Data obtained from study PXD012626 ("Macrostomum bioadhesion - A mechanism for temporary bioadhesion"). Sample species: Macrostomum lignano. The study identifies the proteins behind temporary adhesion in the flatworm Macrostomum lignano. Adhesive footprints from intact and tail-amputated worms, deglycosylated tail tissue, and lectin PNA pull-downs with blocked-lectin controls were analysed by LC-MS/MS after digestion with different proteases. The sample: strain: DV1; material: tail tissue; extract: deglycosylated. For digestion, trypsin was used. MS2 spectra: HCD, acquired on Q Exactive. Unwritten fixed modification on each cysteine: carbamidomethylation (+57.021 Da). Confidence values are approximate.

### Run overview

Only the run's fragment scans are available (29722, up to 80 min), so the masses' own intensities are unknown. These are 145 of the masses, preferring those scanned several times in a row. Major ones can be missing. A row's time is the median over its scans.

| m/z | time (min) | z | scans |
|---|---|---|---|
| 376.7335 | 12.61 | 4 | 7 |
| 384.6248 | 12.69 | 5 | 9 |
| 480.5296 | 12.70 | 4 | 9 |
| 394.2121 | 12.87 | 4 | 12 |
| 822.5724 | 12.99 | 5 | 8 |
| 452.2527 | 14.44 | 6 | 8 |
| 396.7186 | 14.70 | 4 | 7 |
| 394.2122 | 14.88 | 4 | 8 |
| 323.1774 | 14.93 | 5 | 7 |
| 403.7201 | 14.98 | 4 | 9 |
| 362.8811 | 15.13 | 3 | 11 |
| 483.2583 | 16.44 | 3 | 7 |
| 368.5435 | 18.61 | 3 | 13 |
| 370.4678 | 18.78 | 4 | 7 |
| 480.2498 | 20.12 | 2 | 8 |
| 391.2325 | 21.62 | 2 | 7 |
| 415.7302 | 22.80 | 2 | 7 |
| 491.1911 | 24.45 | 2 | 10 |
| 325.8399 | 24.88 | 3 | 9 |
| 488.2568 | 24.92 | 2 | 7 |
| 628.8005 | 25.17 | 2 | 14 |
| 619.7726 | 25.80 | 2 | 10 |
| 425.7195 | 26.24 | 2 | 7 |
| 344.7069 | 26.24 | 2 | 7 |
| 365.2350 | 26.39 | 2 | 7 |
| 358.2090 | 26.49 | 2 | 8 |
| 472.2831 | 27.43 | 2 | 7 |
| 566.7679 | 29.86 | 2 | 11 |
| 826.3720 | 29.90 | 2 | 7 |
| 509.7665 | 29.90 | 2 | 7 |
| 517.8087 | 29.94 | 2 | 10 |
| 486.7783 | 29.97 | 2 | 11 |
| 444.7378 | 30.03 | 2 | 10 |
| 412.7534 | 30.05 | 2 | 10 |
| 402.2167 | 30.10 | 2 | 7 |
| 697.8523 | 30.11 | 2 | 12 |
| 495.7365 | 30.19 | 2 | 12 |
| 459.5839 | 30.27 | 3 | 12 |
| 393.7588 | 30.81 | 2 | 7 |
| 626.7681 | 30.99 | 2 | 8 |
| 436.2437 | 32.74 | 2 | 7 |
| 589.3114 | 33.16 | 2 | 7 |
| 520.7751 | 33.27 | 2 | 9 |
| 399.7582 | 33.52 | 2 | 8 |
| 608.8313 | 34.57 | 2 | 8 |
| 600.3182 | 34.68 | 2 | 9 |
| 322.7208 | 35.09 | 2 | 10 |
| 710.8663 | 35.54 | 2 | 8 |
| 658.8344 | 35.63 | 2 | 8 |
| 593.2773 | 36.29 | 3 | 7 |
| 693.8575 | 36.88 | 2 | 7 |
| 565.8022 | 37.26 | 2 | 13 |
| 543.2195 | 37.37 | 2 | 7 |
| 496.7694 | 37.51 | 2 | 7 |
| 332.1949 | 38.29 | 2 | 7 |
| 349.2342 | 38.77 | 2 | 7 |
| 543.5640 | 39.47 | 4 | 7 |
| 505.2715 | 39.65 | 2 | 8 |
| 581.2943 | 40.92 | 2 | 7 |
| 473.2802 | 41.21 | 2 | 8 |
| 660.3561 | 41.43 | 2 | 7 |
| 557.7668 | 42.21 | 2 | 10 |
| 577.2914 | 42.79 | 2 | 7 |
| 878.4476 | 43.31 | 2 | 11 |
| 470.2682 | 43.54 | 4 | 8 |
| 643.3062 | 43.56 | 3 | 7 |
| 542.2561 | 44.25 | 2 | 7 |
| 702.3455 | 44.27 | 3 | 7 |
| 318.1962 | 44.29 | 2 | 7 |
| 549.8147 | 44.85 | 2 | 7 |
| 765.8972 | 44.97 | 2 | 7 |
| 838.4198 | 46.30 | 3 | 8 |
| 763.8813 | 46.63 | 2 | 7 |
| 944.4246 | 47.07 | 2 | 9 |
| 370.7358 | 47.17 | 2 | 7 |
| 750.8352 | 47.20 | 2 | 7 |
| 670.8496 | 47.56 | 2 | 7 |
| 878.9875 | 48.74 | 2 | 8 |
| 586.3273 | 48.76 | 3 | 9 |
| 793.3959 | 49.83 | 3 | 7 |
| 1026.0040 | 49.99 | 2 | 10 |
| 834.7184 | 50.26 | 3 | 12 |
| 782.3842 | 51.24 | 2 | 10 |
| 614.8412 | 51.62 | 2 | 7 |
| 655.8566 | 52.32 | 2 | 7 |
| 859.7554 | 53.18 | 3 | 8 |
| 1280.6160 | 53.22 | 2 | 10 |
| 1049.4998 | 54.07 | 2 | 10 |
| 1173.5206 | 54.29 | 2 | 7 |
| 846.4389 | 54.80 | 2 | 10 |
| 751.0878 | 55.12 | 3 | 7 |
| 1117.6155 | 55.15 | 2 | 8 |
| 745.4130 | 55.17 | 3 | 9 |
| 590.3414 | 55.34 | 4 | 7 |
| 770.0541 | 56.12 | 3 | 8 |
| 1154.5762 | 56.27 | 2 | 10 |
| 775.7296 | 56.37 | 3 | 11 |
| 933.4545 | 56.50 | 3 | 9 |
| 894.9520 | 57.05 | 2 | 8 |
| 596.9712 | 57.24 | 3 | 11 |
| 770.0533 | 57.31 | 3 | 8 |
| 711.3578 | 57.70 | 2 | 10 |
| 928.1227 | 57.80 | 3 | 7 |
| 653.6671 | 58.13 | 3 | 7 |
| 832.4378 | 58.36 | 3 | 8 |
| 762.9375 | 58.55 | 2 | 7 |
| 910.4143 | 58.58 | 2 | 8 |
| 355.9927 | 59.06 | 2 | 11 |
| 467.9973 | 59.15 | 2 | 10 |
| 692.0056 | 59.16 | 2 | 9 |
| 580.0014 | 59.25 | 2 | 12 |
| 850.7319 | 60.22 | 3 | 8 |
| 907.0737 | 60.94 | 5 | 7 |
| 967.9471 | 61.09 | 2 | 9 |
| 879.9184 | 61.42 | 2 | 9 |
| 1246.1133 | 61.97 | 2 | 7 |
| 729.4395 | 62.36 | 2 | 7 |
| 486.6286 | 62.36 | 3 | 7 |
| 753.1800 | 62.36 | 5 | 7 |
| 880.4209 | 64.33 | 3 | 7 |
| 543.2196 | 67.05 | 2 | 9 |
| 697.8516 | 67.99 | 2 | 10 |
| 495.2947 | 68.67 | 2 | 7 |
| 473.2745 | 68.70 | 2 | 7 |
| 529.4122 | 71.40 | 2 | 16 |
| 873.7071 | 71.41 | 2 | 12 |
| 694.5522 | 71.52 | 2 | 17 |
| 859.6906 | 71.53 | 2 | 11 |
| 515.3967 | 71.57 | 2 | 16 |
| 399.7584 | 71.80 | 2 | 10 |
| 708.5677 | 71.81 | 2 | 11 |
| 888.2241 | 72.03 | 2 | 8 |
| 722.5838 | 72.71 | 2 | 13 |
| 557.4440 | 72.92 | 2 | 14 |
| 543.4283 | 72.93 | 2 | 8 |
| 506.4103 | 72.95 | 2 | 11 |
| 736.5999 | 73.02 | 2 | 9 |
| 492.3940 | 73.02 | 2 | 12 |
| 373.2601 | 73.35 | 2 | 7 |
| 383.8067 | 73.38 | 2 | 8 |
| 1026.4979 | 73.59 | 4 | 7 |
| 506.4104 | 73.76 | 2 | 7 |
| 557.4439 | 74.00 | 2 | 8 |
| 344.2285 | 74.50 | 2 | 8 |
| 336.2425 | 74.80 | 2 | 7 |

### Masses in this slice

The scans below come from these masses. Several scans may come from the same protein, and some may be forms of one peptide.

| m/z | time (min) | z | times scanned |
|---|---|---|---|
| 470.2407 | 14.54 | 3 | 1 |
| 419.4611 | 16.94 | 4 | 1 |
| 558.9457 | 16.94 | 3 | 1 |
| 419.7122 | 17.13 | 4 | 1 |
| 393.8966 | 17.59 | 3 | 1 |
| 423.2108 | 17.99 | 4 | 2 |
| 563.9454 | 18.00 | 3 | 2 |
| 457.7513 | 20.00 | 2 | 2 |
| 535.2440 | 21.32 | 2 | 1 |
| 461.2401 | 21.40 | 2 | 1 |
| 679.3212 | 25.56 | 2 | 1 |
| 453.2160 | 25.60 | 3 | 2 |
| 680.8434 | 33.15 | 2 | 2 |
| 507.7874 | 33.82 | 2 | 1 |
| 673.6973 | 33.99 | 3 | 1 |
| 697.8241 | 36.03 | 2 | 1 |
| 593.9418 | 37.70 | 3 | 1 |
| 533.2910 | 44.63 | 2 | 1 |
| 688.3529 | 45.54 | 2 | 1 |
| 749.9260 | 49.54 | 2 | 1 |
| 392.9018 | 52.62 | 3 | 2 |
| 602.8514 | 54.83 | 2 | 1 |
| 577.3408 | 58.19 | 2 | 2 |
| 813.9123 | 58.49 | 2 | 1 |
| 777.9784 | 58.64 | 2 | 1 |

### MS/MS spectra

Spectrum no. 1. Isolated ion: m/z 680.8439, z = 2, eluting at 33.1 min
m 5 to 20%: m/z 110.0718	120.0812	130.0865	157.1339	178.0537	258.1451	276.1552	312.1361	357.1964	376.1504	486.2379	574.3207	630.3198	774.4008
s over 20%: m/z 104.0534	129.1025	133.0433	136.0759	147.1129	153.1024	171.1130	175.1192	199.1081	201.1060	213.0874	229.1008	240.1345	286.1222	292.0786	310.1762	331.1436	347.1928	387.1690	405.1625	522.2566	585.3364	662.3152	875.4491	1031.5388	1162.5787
First choice: TPMGVTAENLAEK (0.99)
What each peak is: 875.45 (y8), 171.11 (a2), 1031.54 (y10), 129.10 (y1-H2O), 199.11 (b2), 104.05 (imm M), 147.11 (y1), 1162.58 (y11), 387.17 (b4), 286.12 (internal PMG), 347.19 (y3), 774.40 (y7), 258.15 (y2-H2O), 630.32 (y12++), 574.32 (y5), 130.09 (y1-NH3), 486.24 (b5), 312.14 (b3-H2O), 276.16 (y2)

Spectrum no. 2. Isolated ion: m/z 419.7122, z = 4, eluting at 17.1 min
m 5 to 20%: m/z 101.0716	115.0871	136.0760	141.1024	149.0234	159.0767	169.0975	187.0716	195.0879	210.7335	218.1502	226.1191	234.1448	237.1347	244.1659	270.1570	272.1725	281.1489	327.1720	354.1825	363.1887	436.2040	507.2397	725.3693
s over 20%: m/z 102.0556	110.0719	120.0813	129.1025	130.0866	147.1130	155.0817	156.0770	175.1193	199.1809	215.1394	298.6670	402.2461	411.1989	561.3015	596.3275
First choice: VHDGSQEPATHNALAK via the M+1 peak (0.60)
What each peak is: 129.10 (y1-H2O), 110.07 (imm H), 147.11 (y1), 102.06 (imm E), 130.09 (y1-NH3), 237.13 (b2), 101.07 (imm Q), 218.15 (y2)

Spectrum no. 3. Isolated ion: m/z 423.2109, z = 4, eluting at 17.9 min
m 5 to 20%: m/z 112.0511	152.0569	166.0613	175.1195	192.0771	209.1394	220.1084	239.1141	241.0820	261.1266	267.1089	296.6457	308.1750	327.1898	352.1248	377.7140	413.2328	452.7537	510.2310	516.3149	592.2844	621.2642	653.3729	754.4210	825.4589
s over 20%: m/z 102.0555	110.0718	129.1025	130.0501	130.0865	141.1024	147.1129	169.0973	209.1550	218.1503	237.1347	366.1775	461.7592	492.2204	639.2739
First choice: VHEGSEEPATHNALAK (0.99)
What each peak is: 102.06 (imm E), 237.13 (b2), 110.07 (imm H), 129.10 (y1-H2O), 147.11 (y1), 461.76 (y9++), 218.15 (y2), 639.27 (b6), 130.09 (y1-NH3), 141.10 (internal PA-CO), 366.18 (b3), 169.10 (internal PA), 492.22 (b5-H2O), 621.26 (b6-H2O), 510.23 (b5), 413.23 (y8++), 754.42 (y7), 516.31 (y5), 308.18 (y9+++), 327.19 (y6++), 377.71 (y7++), 592.28 (internal PATHNA), 653.37 (y6), 825.46 (y8), 267.11 (internal HE), 452.75 (y9-H2O++), 239.11 (internal TH), 209.14 (a2)

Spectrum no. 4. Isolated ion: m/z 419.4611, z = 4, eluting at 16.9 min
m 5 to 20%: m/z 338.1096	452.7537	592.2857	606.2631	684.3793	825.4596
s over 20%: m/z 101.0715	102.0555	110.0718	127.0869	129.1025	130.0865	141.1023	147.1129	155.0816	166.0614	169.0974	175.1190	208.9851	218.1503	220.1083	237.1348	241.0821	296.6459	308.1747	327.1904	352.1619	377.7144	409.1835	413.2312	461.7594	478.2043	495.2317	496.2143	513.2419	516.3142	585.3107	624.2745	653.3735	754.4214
First choice: VHDGSQEPATHNALAK (0.99)
What each peak is: 129.10 (y1-H2O), 110.07 (imm H), 102.06 (imm E), 237.13 (b2), 461.76 (y9++), 147.11 (y1), 130.09 (y1-NH3), 141.10 (internal PA-CO), 478.20 (b5-H2O), 218.15 (y2), 624.27 (b6), 169.10 (internal PA), 496.21 (b5), 516.31 (y5), 754.42 (y7), 413.23 (y8++), 653.37 (y6), 409.18 (b4), 101.07 (imm Q), 352.16 (b3), 377.71 (y7++), 308.17 (y9+++), 327.19 (y6++), 825.46 (y8), 606.26 (b6-H2O), 452.75 (y9-H2O++), 592.29 (internal PATHNA)

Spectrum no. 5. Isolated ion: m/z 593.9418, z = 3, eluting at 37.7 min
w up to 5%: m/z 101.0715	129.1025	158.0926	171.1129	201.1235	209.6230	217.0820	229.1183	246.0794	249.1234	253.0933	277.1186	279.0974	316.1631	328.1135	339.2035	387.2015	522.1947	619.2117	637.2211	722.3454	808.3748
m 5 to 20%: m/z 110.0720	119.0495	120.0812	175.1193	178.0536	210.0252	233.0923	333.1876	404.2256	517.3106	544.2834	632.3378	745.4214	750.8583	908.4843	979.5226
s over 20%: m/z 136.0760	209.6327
First choice: not identified

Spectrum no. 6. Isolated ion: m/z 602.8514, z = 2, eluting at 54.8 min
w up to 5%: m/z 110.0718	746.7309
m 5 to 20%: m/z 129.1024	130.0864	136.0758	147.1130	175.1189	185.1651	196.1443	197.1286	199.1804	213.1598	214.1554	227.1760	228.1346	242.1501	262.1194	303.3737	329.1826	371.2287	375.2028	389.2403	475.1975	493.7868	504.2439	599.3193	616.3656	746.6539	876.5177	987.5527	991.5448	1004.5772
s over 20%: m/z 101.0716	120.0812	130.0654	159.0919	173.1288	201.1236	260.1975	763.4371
First choice: SLQIFNIELK (0.99)
What each peak is: 173.13 (a2), 101.07 (imm Q), 120.08 (imm F), 201.12 (b2), 763.44 (y6), 260.20 (y2), 493.79 (y8-H2O++), 876.52 (y7), 262.12 (internal FN), 147.11 (y1), 329.18 (b3), 375.20 (internal IFN), 129.10 (y1-H2O), 371.23 (y3-H2O), 228.13 (internal NI), 389.24 (y3), 504.24 (internal FNIE), 987.55 (y8-NH3), 130.09 (y1-NH3), 242.15 (internal LQ), 1004.58 (y8), 214.16 (internal LQ-CO), 616.37 (y5)

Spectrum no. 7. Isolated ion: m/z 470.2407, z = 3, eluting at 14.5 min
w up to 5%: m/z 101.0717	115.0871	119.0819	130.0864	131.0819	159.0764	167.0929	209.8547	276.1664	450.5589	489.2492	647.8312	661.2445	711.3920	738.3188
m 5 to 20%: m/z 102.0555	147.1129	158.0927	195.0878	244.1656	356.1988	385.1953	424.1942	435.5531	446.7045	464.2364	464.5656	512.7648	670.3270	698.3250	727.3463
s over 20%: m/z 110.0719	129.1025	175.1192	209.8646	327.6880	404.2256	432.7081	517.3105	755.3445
First choice: NNRPSEGHLQTR (0.99)
What each peak is: 110.07 (imm H), 517.31 (y4), 404.23 (y3), 755.34 (b7), 327.69 (y5++), 175.12 (y1), 698.33 (b6), 464.57 (parent-NH3+++), 385.20 (b3), 195.09 (internal GH), 158.09 (y1-NH3), 446.70 (b8++), 356.20 (y6++), 512.76 (y9++), 102.06 (imm E), 727.35 (a7), 464.24 (y8++), 670.33 (a6), 101.07 (imm Q), 647.83 (y11++), 167.09 (internal GH-CO), 711.39 (y6), 276.17 (y2), 738.32 (b7-NH3)

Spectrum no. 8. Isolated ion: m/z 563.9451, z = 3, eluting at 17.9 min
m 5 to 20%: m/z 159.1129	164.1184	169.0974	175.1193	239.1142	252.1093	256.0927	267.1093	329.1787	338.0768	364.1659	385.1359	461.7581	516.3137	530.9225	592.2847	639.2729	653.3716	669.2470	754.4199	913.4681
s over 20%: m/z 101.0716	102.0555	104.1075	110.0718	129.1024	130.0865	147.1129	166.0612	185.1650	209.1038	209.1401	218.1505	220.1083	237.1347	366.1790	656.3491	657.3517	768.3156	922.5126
The same neutral mass as scan 3, in a different charge state and at about the same time. Recurring here: that scan's b3, b6, y1, y2, y5, y6, y7 and y9++.
First choice: VHEGSEEPATHNALAK (0.99)
What each peak is: 110.07 (imm H), 237.13 (b2), 147.11 (y1), 129.10 (y1-H2O), 130.09 (y1-NH3), 102.06 (imm E), 922.51 (y9), 218.15 (y2), 768.32 (b7), 366.18 (b3), 209.14 (a2), 754.42 (y7), 461.76 (y9++), 639.27 (b6), 516.31 (y5), 239.11 (internal TH), 653.37 (y6), 252.11 (internal HN), 267.11 (internal HE), 530.92 (y15+++), 169.10 (internal PA), 592.28 (internal PATHNA)

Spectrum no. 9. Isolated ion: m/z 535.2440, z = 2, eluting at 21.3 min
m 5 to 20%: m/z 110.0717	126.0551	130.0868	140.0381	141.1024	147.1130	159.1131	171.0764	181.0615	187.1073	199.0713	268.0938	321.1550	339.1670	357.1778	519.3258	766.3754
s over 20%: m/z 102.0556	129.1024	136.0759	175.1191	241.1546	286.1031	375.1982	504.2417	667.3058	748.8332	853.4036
First choice: ESSVYEAER (0.99)
What each peak is: 667.31 (y5), 504.24 (y4), 136.08 (imm Y), 175.12 (y1), 375.20 (y3), 853.40 (y7), 102.06 (a1), 286.10 (b3-H2O), 159.11 (internal SV-CO), 766.38 (y6), 199.07 (b2-H2O), 187.11 (internal SV)

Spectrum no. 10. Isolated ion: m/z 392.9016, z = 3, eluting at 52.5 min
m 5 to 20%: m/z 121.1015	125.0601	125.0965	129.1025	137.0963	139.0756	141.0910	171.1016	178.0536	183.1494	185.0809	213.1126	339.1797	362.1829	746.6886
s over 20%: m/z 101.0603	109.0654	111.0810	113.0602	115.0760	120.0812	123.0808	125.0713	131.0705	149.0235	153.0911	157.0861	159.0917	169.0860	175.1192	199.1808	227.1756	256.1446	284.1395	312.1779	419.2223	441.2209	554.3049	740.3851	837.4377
First choice: LLLPWLEHR (0.99)
What each peak is: 199.18 (a2), 554.30 (y4), 740.39 (y5), 419.22 (y6++), 312.18 (y2), 256.14 (internal PW-CO), 284.14 (internal PW), 175.12 (y1), 227.18 (b2), 837.44 (y6), 441.22 (y3), 159.09 (imm W), 362.18 (y5-NH3++)

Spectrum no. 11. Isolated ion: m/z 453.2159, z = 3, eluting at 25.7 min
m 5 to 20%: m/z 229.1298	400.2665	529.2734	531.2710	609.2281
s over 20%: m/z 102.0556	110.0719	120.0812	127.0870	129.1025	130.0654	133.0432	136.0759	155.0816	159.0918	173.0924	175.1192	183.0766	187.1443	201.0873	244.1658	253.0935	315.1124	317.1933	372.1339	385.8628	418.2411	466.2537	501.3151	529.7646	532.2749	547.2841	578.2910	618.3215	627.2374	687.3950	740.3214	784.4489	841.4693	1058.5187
First choice: DHSATDLAETAAR (0.99)
What each peak is: 627.24 (b6), 418.24 (y4), 547.28 (y5), 175.12 (y1), 253.09 (b2), 102.06 (imm E), 317.19 (y3), 110.07 (imm H), 618.32 (y6), 740.32 (b7), 529.27 (y5-H2O), 609.23 (b6-H2O), 229.13 (y2-NH3)
Probably mixed in: EAPGCGPWTRPK [z=3] - 201.09 (b2), 244.17 (y2), 400.27 (y3), 501.32 (y4), 687.40 (y5), 784.45 (y6), 841.47 (y7), 1058.52 (y9)

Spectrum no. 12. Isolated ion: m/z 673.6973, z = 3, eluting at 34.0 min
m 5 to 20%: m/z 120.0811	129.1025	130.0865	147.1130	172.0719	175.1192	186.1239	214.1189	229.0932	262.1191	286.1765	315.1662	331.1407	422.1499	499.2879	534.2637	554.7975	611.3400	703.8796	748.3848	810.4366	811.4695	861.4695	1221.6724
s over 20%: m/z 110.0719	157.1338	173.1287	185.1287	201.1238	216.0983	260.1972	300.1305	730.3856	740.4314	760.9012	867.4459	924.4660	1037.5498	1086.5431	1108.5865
First choice: AITNVNGGAIALGHPVGASGSR (0.99)
What each peak is: 730.39 (y8), 157.13 (a2), 216.10 (internal TN), 924.47 (y10), 185.13 (b2), 1108.59 (y12), 760.90 (y17++), 1037.55 (y11), 867.45 (y9), 300.13 (internal NGGA), 110.07 (imm H), 703.88 (y16++), 534.26 (y6), 554.80 (y12++), 315.17 (internal TNV), 175.12 (y1), 186.12 (internal NV-CO), 611.34 (y13++), 229.09 (internal NGG), 286.18 (b3), 810.44 (y18++), 214.12 (internal NV), 1221.67 (y13), 499.29 (b5), 172.07 (internal NG)

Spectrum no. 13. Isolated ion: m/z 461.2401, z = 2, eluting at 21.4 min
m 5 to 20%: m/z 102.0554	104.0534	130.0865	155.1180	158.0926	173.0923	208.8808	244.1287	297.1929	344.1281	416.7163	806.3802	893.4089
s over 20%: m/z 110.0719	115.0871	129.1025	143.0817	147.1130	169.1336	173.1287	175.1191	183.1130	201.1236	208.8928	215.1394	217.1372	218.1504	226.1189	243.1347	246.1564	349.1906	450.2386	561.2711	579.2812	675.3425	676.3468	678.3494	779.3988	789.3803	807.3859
First choice: AATVETMAK (0.99)
What each peak is: 579.28 (y5), 115.09 (a2), 143.08 (b2), 779.40 (y7), 450.24 (y4), 678.35 (y6), 129.10 (y1-H2O), 218.15 (y2), 147.11 (y1), 561.27 (y5-H2O), 201.12 (y2-NH3), 226.12 (b3-H2O), 349.19 (y3), 130.09 (y1-NH3), 244.13 (b3), 416.72 (y8-H2O++), 104.05 (imm M), 102.06 (imm E), 173.09 (internal AT)

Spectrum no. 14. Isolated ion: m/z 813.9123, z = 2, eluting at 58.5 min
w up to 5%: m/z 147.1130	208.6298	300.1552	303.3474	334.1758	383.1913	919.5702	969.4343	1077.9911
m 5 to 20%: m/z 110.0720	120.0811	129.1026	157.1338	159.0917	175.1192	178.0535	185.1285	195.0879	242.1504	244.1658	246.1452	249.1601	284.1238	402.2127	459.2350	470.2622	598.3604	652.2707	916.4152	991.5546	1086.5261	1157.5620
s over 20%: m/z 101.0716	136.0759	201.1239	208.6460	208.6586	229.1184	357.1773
First choice: DLQLAGIADEAAGHFV (0.90)
What each peak is: 357.18 (b3), 201.12 (a2), 101.07 (imm Q), 229.12 (b2), 120.08 (imm F), 110.07 (imm H), 242.15 (internal LAG), 916.42 (y9), 1157.56 (y12), 470.26 (b4), 1086.53 (y11), 459.24 (y4), 402.21 (y3), 300.16 (internal IAD)

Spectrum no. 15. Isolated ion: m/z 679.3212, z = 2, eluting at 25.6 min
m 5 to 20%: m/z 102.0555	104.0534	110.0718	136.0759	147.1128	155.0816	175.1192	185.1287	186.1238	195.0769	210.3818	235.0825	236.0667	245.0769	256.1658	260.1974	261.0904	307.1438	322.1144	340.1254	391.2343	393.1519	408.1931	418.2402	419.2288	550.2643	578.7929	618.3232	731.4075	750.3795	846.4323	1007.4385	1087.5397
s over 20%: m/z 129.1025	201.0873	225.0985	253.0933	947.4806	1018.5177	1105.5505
Same neutral mass as scan 11, in a different charge state and at about the same time. Shared peaks include that scan's b2, y1, y4 and y6.
First choice: DHSATDLAETAAR (0.99)
What each peak is: 253.09 (b2), 1105.55 (y11), 201.09 (internal AE), 1018.52 (y10), 225.10 (a2), 947.48 (y9), 110.07 (imm H), 731.41 (y7), 340.13 (b3), 322.11 (b3-H2O), 175.12 (y1), 102.06 (imm E), 846.43 (y8), 185.13 (internal LA), 418.24 (y4), 393.15 (b4-H2O), 1087.54 (y11-H2O), 618.32 (y6), 235.08 (b2-H2O)

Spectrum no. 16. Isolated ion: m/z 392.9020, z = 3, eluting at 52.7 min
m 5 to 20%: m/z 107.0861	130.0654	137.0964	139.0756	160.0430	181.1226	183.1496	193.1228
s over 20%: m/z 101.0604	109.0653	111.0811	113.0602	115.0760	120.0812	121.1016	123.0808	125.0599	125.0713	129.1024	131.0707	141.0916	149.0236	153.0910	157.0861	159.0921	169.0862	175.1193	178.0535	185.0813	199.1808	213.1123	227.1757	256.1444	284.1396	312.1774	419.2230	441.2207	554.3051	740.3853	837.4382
Same precursor as scan 10 and at about the same time. The peaks in common include that scan's b2, y1, y2, y3, y4, y5, y6 and y6++.
First choice: LLLPWLEHR (0.99)
What each peak is: 199.18 (a2), 740.39 (y5), 554.31 (y4), 227.18 (b2), 312.18 (y2), 175.12 (y1), 419.22 (y6++), 441.22 (y3), 837.44 (y6), 159.09 (imm W)

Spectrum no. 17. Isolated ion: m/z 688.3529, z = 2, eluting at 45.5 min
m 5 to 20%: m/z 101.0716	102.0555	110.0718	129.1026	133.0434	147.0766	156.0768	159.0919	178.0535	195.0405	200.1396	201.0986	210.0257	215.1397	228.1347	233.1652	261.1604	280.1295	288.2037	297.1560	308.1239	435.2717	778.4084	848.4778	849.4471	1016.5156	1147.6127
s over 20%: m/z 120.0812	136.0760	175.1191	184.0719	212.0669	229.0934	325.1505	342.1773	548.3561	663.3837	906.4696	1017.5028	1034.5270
First choice: NNLQGADDLFLR (0.99)
What each peak is: 229.09 (b2), 906.47 (y8), 175.12 (y1), 342.18 (b3), 212.07 (b2-NH3), 1034.53 (y9), 120.08 (imm F), 548.36 (y4), 1017.50 (y9-NH3), 663.38 (y5), 325.15 (b3-NH3), 1147.61 (y10), 233.17 (internal LF-CO), 101.07 (imm Q), 1016.52 (y9-H2O), 778.41 (y6), 201.10 (a2), 849.45 (y7), 435.27 (y3), 200.14 (internal NL-CO), 288.20 (y2), 228.13 (internal NL), 261.16 (internal LF)

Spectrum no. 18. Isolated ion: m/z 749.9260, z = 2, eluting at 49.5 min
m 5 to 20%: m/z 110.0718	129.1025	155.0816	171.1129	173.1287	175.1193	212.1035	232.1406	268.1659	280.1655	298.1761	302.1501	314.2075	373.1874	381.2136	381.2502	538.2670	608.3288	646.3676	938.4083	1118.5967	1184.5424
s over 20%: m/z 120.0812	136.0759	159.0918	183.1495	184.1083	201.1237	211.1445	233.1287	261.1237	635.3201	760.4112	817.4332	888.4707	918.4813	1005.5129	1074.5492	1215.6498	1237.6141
First choice: LGLPISTPAFNVNR (0.99)
What each peak is: 817.43 (y7), 1005.51 (y9), 120.08 (imm F), 1215.65 (y11), 918.48 (y8), 175.12 (y1), 1118.60 (y10), 298.18 (internal PIS), 381.25 (b4), 171.11 (b2), 280.17 (internal PIS-H2O), 268.17 (internal GLP), 608.33 (y11++)

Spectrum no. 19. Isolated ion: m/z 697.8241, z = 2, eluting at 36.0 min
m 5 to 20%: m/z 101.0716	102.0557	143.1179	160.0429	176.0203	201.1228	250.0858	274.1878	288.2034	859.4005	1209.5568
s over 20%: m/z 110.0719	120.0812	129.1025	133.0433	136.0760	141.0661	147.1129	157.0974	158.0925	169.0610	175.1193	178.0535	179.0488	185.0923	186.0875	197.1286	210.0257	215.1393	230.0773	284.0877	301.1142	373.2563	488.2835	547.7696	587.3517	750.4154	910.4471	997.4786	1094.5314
First choice: ANDPSCYVDVVR (0.99)
What each peak is: 1094.53 (y9), 997.48 (y8), 175.12 (y1), 750.42 (y6), 136.08 (imm Y), 186.09 (b2), 910.45 (y7), 373.26 (y3), 488.28 (y4), 587.35 (y5), 547.77 (y9++), 185.09 (internal PS), 230.08 (internal ND), 133.04 (imm C(cam)), 301.11 (b3), 169.06 (b2-NH3), 158.09 (a2), 284.09 (b3-NH3), 157.10 (internal PS-CO), 274.19 (y2), 1209.56 (y10)

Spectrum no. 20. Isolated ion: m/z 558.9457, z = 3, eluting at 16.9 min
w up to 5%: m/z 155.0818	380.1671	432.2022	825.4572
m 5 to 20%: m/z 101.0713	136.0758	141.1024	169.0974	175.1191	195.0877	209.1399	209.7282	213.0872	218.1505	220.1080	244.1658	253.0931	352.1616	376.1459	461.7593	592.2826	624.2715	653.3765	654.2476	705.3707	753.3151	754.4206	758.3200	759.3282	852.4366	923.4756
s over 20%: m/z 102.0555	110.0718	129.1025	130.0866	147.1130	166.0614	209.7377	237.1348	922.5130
The same neutral mass as scan 4, in a different charge state and at about the same time. The peaks in common include scan 4's b3, b6, y1, y2, y6, y7, y8 and y9++.
First choice: VHDGSQEPATHNALAK (0.99)
What each peak is: 110.07 (imm H), 237.13 (b2), 129.10 (y1-H2O), 147.11 (y1), 922.51 (y9), 130.09 (y1-NH3), 102.06 (imm E), 218.15 (y2), 753.32 (b7), 209.14 (a2), 754.42 (y7), 101.07 (imm Q), 624.27 (b6), 169.10 (internal PA), 253.09 (internal HD), 461.76 (y9++), 653.38 (y6), 352.16 (b3), 592.28 (internal PATHNA), 141.10 (internal PA-CO), 825.46 (y8)

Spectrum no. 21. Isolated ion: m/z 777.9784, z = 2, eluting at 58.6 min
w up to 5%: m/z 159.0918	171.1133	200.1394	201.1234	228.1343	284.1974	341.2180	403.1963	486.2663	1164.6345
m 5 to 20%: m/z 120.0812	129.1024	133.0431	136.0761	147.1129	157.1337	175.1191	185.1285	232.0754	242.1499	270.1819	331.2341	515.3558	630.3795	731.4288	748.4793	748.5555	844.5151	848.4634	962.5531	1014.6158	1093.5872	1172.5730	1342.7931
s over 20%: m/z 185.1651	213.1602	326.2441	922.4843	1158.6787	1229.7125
First choice: IVLAGSGLLTDALLAK (0.99)
What each peak is: 213.16 (b2), 185.17 (a2), 1158.68 (y12), 326.24 (b3), 1229.71 (y13), 731.43 (y7), 844.52 (y8), 185.13 (internal LA), 129.10 (y1-H2O), 515.36 (y5), 157.13 (internal LA-CO), 1014.62 (y10), 242.15 (internal LAG), 331.23 (y3), 630.38 (y6), 1342.79 (y14), 147.11 (y1), 341.22 (internal VLAG), 200.14 (y2-H2O), 284.20 (internal VLA), 201.12 (y2-NH3), 171.11 (internal GL)

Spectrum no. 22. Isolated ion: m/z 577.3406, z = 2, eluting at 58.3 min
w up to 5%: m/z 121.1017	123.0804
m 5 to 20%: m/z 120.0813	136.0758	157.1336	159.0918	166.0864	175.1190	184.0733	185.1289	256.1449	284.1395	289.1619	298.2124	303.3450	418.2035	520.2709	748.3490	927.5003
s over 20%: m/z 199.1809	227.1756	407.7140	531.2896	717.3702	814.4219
First choice: LLLPWLENR (0.99)
What each peak is: 814.42 (y6), 227.18 (b2), 199.18 (a2), 407.71 (y6++), 717.37 (y5), 531.29 (y4), 284.14 (internal PW), 159.09 (imm W), 256.14 (internal PW-CO), 175.12 (y1), 289.16 (y2), 927.50 (y7), 418.20 (y3)

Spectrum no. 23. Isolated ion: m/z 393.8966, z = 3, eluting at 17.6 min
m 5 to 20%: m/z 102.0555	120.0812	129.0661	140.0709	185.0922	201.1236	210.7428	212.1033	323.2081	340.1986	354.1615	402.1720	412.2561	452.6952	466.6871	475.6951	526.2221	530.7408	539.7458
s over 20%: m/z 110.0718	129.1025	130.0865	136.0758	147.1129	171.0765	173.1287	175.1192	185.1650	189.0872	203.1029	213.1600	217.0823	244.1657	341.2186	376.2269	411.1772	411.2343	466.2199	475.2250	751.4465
First choice: IVTDPNKAPPK (0.99)
What each peak is: 341.22 (y3), 185.17 (a2), 129.10 (y1-H2O), 376.23 (y7++), 751.45 (y7), 244.17 (y2), 147.11 (y1), 130.09 (y1-NH3), 213.16 (b2), 411.23 (b8-H2O++), 412.26 (y4), 340.20 (internal PNK), 323.21 (y3-H2O)

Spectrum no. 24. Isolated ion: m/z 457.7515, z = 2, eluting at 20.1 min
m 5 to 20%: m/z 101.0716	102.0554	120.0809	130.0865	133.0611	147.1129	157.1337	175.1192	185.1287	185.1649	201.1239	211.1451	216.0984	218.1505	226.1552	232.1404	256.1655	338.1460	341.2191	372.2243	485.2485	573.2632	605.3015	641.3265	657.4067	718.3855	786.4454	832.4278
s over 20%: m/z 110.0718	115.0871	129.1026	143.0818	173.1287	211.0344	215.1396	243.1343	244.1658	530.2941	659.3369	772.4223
First choice: AALEASGAPK (0.99)
What each peak is: 244.17 (y2), 129.10 (y1-H2O), 530.29 (y6), 659.34 (y7), 115.09 (a2), 143.08 (b2), 215.14 (internal LE-CO), 772.42 (y8), 243.13 (internal LE), 147.11 (y1), 157.13 (internal AL-CO), 226.16 (y2-H2O), 130.09 (y1-NH3), 641.33 (y7-H2O), 256.17 (b3), 216.10 (internal ASG), 185.13 (internal AL), 372.22 (y4), 102.06 (imm E)

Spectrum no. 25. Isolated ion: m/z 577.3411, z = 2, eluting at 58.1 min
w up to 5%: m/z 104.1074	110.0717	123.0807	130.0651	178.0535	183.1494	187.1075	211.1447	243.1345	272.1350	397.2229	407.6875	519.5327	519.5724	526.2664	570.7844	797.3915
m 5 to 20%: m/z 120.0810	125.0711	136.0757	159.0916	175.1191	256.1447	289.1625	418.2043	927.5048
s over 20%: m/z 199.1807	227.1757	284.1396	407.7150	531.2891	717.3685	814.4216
Same precursor as scan 22 and at about the same time. The peaks in common include that scan's y1, y2, y3, y4, y5, y6, y6++ and y7.
First choice: LLLPWLENR (0.99)
What each peak is: 814.42 (y6), 199.18 (a2), 227.18 (b2), 717.37 (y5), 407.72 (y6++), 531.29 (y4), 284.14 (internal PW), 289.16 (y2), 256.14 (internal PW-CO), 927.50 (y7), 418.20 (y3), 175.12 (y1), 159.09 (imm W), 183.15 (internal LP-CO), 397.22 (internal LPW), 797.39 (y6-NH3), 272.14 (y2-NH3), 211.14 (internal LP), 526.27 (internal PWLE), 243.13 (internal LE)

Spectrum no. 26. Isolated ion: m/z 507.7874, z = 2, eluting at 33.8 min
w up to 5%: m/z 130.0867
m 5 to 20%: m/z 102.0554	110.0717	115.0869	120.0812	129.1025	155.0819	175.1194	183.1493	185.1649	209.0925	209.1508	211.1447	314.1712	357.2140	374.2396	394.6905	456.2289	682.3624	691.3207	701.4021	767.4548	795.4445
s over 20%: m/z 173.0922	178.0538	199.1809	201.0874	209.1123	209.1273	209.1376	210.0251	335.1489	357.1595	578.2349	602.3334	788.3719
First choice: AEIVPMQVK (0.80)
What each peak is: 201.09 (b2), 602.33 (y5), 173.09 (a2), 357.16 (internal PMQ), 314.17 (b3), 701.40 (y6), 456.23 (internal VPMQ), 102.06 (imm E), 129.10 (y1-H2O), 374.24 (y3), 357.21 (y3-NH3), 130.09 (y1-NH3)

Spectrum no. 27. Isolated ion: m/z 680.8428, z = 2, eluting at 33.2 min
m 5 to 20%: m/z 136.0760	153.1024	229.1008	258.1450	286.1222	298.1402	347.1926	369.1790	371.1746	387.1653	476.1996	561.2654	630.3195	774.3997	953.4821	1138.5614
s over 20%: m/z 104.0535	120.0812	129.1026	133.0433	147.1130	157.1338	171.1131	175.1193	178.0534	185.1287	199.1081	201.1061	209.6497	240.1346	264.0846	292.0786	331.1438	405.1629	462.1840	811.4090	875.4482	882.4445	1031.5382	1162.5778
Same precursor as scan 1 and at about the same time. The peaks in common include that scan's b2, y1, y3, y7, y8, y10, y11 and y12++.
First choice: TPMGVTAENLAEK (0.99)
What each peak is: 875.45 (y8), 1031.54 (y10), 171.11 (a2), 199.11 (b2), 104.05 (imm M), 1162.58 (y11), 129.10 (y1-H2O), 147.11 (y1), 347.19 (y3), 258.15 (y2-H2O), 774.40 (y7), 630.32 (y12++), 286.12 (internal PMG)

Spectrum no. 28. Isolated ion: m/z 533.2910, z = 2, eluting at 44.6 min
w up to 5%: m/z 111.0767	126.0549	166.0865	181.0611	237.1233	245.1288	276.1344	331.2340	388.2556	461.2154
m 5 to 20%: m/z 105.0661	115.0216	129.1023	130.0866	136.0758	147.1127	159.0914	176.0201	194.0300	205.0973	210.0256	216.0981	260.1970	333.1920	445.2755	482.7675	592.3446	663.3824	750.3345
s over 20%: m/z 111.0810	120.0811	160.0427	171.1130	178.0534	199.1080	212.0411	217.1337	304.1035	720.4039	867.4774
First choice: TPFGAFGGALK (0.99)
What each peak is: 120.08 (imm F), 720.40 (y8), 171.11 (a2), 199.11 (b2), 867.48 (y9), 147.11 (y1), 129.10 (y1-H2O), 592.34 (y6), 482.77 (y10++), 445.28 (y5), 130.09 (y1-NH3), 260.20 (y2), 663.38 (y7), 276.13 (internal FGA), 331.23 (y3), 388.26 (y4)

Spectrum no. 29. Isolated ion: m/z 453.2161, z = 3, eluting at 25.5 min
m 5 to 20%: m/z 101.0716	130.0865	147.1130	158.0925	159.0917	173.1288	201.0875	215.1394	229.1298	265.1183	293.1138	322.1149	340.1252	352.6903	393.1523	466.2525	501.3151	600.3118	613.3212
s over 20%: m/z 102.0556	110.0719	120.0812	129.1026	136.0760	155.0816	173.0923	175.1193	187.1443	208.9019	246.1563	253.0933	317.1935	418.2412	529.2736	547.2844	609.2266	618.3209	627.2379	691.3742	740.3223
The same precursor as scan 11 and at about the same time. Recurring here: that scan's b2, b6, b7, y1, y3, y4, y5 and y6.
First choice: DHSATDLAETAAR (0.99)
What each peak is: 627.24 (b6), 418.24 (y4), 547.28 (y5), 175.12 (y1), 253.09 (b2), 618.32 (y6), 102.06 (imm E), 740.32 (b7), 173.09 (internal AT), 317.19 (y3), 110.07 (imm H), 155.08 (internal AT-H2O), 529.27 (y5-H2O), 609.23 (b6-H2O), 246.16 (y2), 340.13 (b3), 201.09 (internal AE), 158.09 (y1-NH3), 600.31 (y6-H2O), 229.13 (y2-NH3), 393.15 (b4-H2O), 322.11 (b3-H2O)

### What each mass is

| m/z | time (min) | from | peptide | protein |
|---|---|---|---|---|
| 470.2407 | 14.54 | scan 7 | NNRPSEGHLQTR | Clathrin heavy chain (A0A267GYG9) |
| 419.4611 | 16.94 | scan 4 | VHDGSQEPATHNALAK | a variant or close relative of Clathrin heavy chain (A0A267GYG9) |
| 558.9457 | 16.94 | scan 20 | VHDGSQEPATHNALAK | a variant or close relative of Clathrin heavy chain (A0A267GYG9) |
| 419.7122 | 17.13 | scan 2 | VHDGSQEPATHNALAK via the M+1 peak (uncertain) | a variant or close relative of Clathrin heavy chain (A0A267GYG9), if the peptide is right |
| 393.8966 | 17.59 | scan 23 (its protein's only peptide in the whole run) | IVTDPNKAPPK | Multivesicular body subunit 12B (A0A1I8I2W6) (rests on one peptide) |
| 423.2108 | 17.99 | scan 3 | VHEGSEEPATHNALAK | Clathrin heavy chain (A0A267GYG9) |
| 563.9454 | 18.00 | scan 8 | VHEGSEEPATHNALAK | Clathrin heavy chain (A0A267GYG9) |
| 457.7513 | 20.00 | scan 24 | AALEASGAPK | 3-ketoacyl-CoA thiolase, mitochondrial (A0A1I8GAA2) |
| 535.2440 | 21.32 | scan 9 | ESSVYEAER | Clathrin heavy chain (A0A267GYG9) |
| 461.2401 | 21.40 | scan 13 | AATVETMAK | 3-ketoacyl-CoA thiolase, mitochondrial (A0A1I8GAA2) |
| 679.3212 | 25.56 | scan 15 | DHSATDLAETAAR | 3-ketoacyl-CoA thiolase, mitochondrial (A0A1I8GAA2) |
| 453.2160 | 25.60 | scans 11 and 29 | DHSATDLAETAAR | 3-ketoacyl-CoA thiolase, mitochondrial (A0A1I8GAA2) |
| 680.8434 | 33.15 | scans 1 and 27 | TPMGVTAENLAEK | 3-ketoacyl-CoA thiolase, mitochondrial (A0A1I8GAA2) |
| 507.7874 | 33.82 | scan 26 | AEIVPMQVK (uncertain) | 3-ketoacyl-CoA thiolase, mitochondrial (A0A1I8GAA2), if the peptide is right |
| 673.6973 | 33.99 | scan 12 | AITNVNGGAIALGHPVGASGSR | 3-ketoacyl-CoA thiolase, mitochondrial (A0A1I8GAA2) |
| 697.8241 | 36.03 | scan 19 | ANDPSCYVDVVR | Clathrin heavy chain (A0A267GYG9) |
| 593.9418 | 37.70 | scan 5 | unassigned | - |
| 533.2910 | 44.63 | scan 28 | TPFGAFGGALK | 3-ketoacyl-CoA thiolase, mitochondrial (A0A1I8GAA2) |
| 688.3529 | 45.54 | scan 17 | NNLQGADDLFLR | Clathrin heavy chain (A0A267GYG9) |
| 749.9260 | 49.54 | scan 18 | LGLPISTPAFNVNR | 3-ketoacyl-CoA thiolase, mitochondrial (A0A1I8GAA2) |
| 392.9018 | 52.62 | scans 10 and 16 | LLLPWLEHR | a variant or close relative of Clathrin heavy chain (A0A267GYG9) |
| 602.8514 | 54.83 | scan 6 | SLQIFNIELK | Clathrin heavy chain (A0A267GYG9) |
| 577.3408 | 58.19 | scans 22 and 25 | LLLPWLENR | Clathrin heavy chain (A0A267GYG9) |
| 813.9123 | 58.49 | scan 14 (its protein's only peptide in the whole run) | DLQLAGIADEAAGHFV | 4a-hydroxytetrahydrobiopterin dehydratase (A0A1I8GVQ8) (rests on one peptide) |
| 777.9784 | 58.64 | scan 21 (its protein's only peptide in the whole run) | IVLAGSGLLTDALLAK | NmrA-like family domain-containing protein 1 (A0A267GDD6) (rests on one peptide) |

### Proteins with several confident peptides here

- Scans 1, 11, 12, 13, 15, 18, 24, 27, 28 and 29: 7 peptides of 3-ketoacyl-CoA thiolase, mitochondrial (A0A1I8GAA2). These scans cover residues 20-53, 82-95, 164-176, 230-238 and 343-364 of its 400 residues. Scan 26 may belong here too.
- Scans 3, 4, 6, 7, 8, 9, 10, 16, 17, 19, 20, 22 and 25: 9 peptides of Clathrin heavy chain (BOX15_Mlig013708g1, A0A267GYG9) or of its close relatives. Scan 2 may belong here too.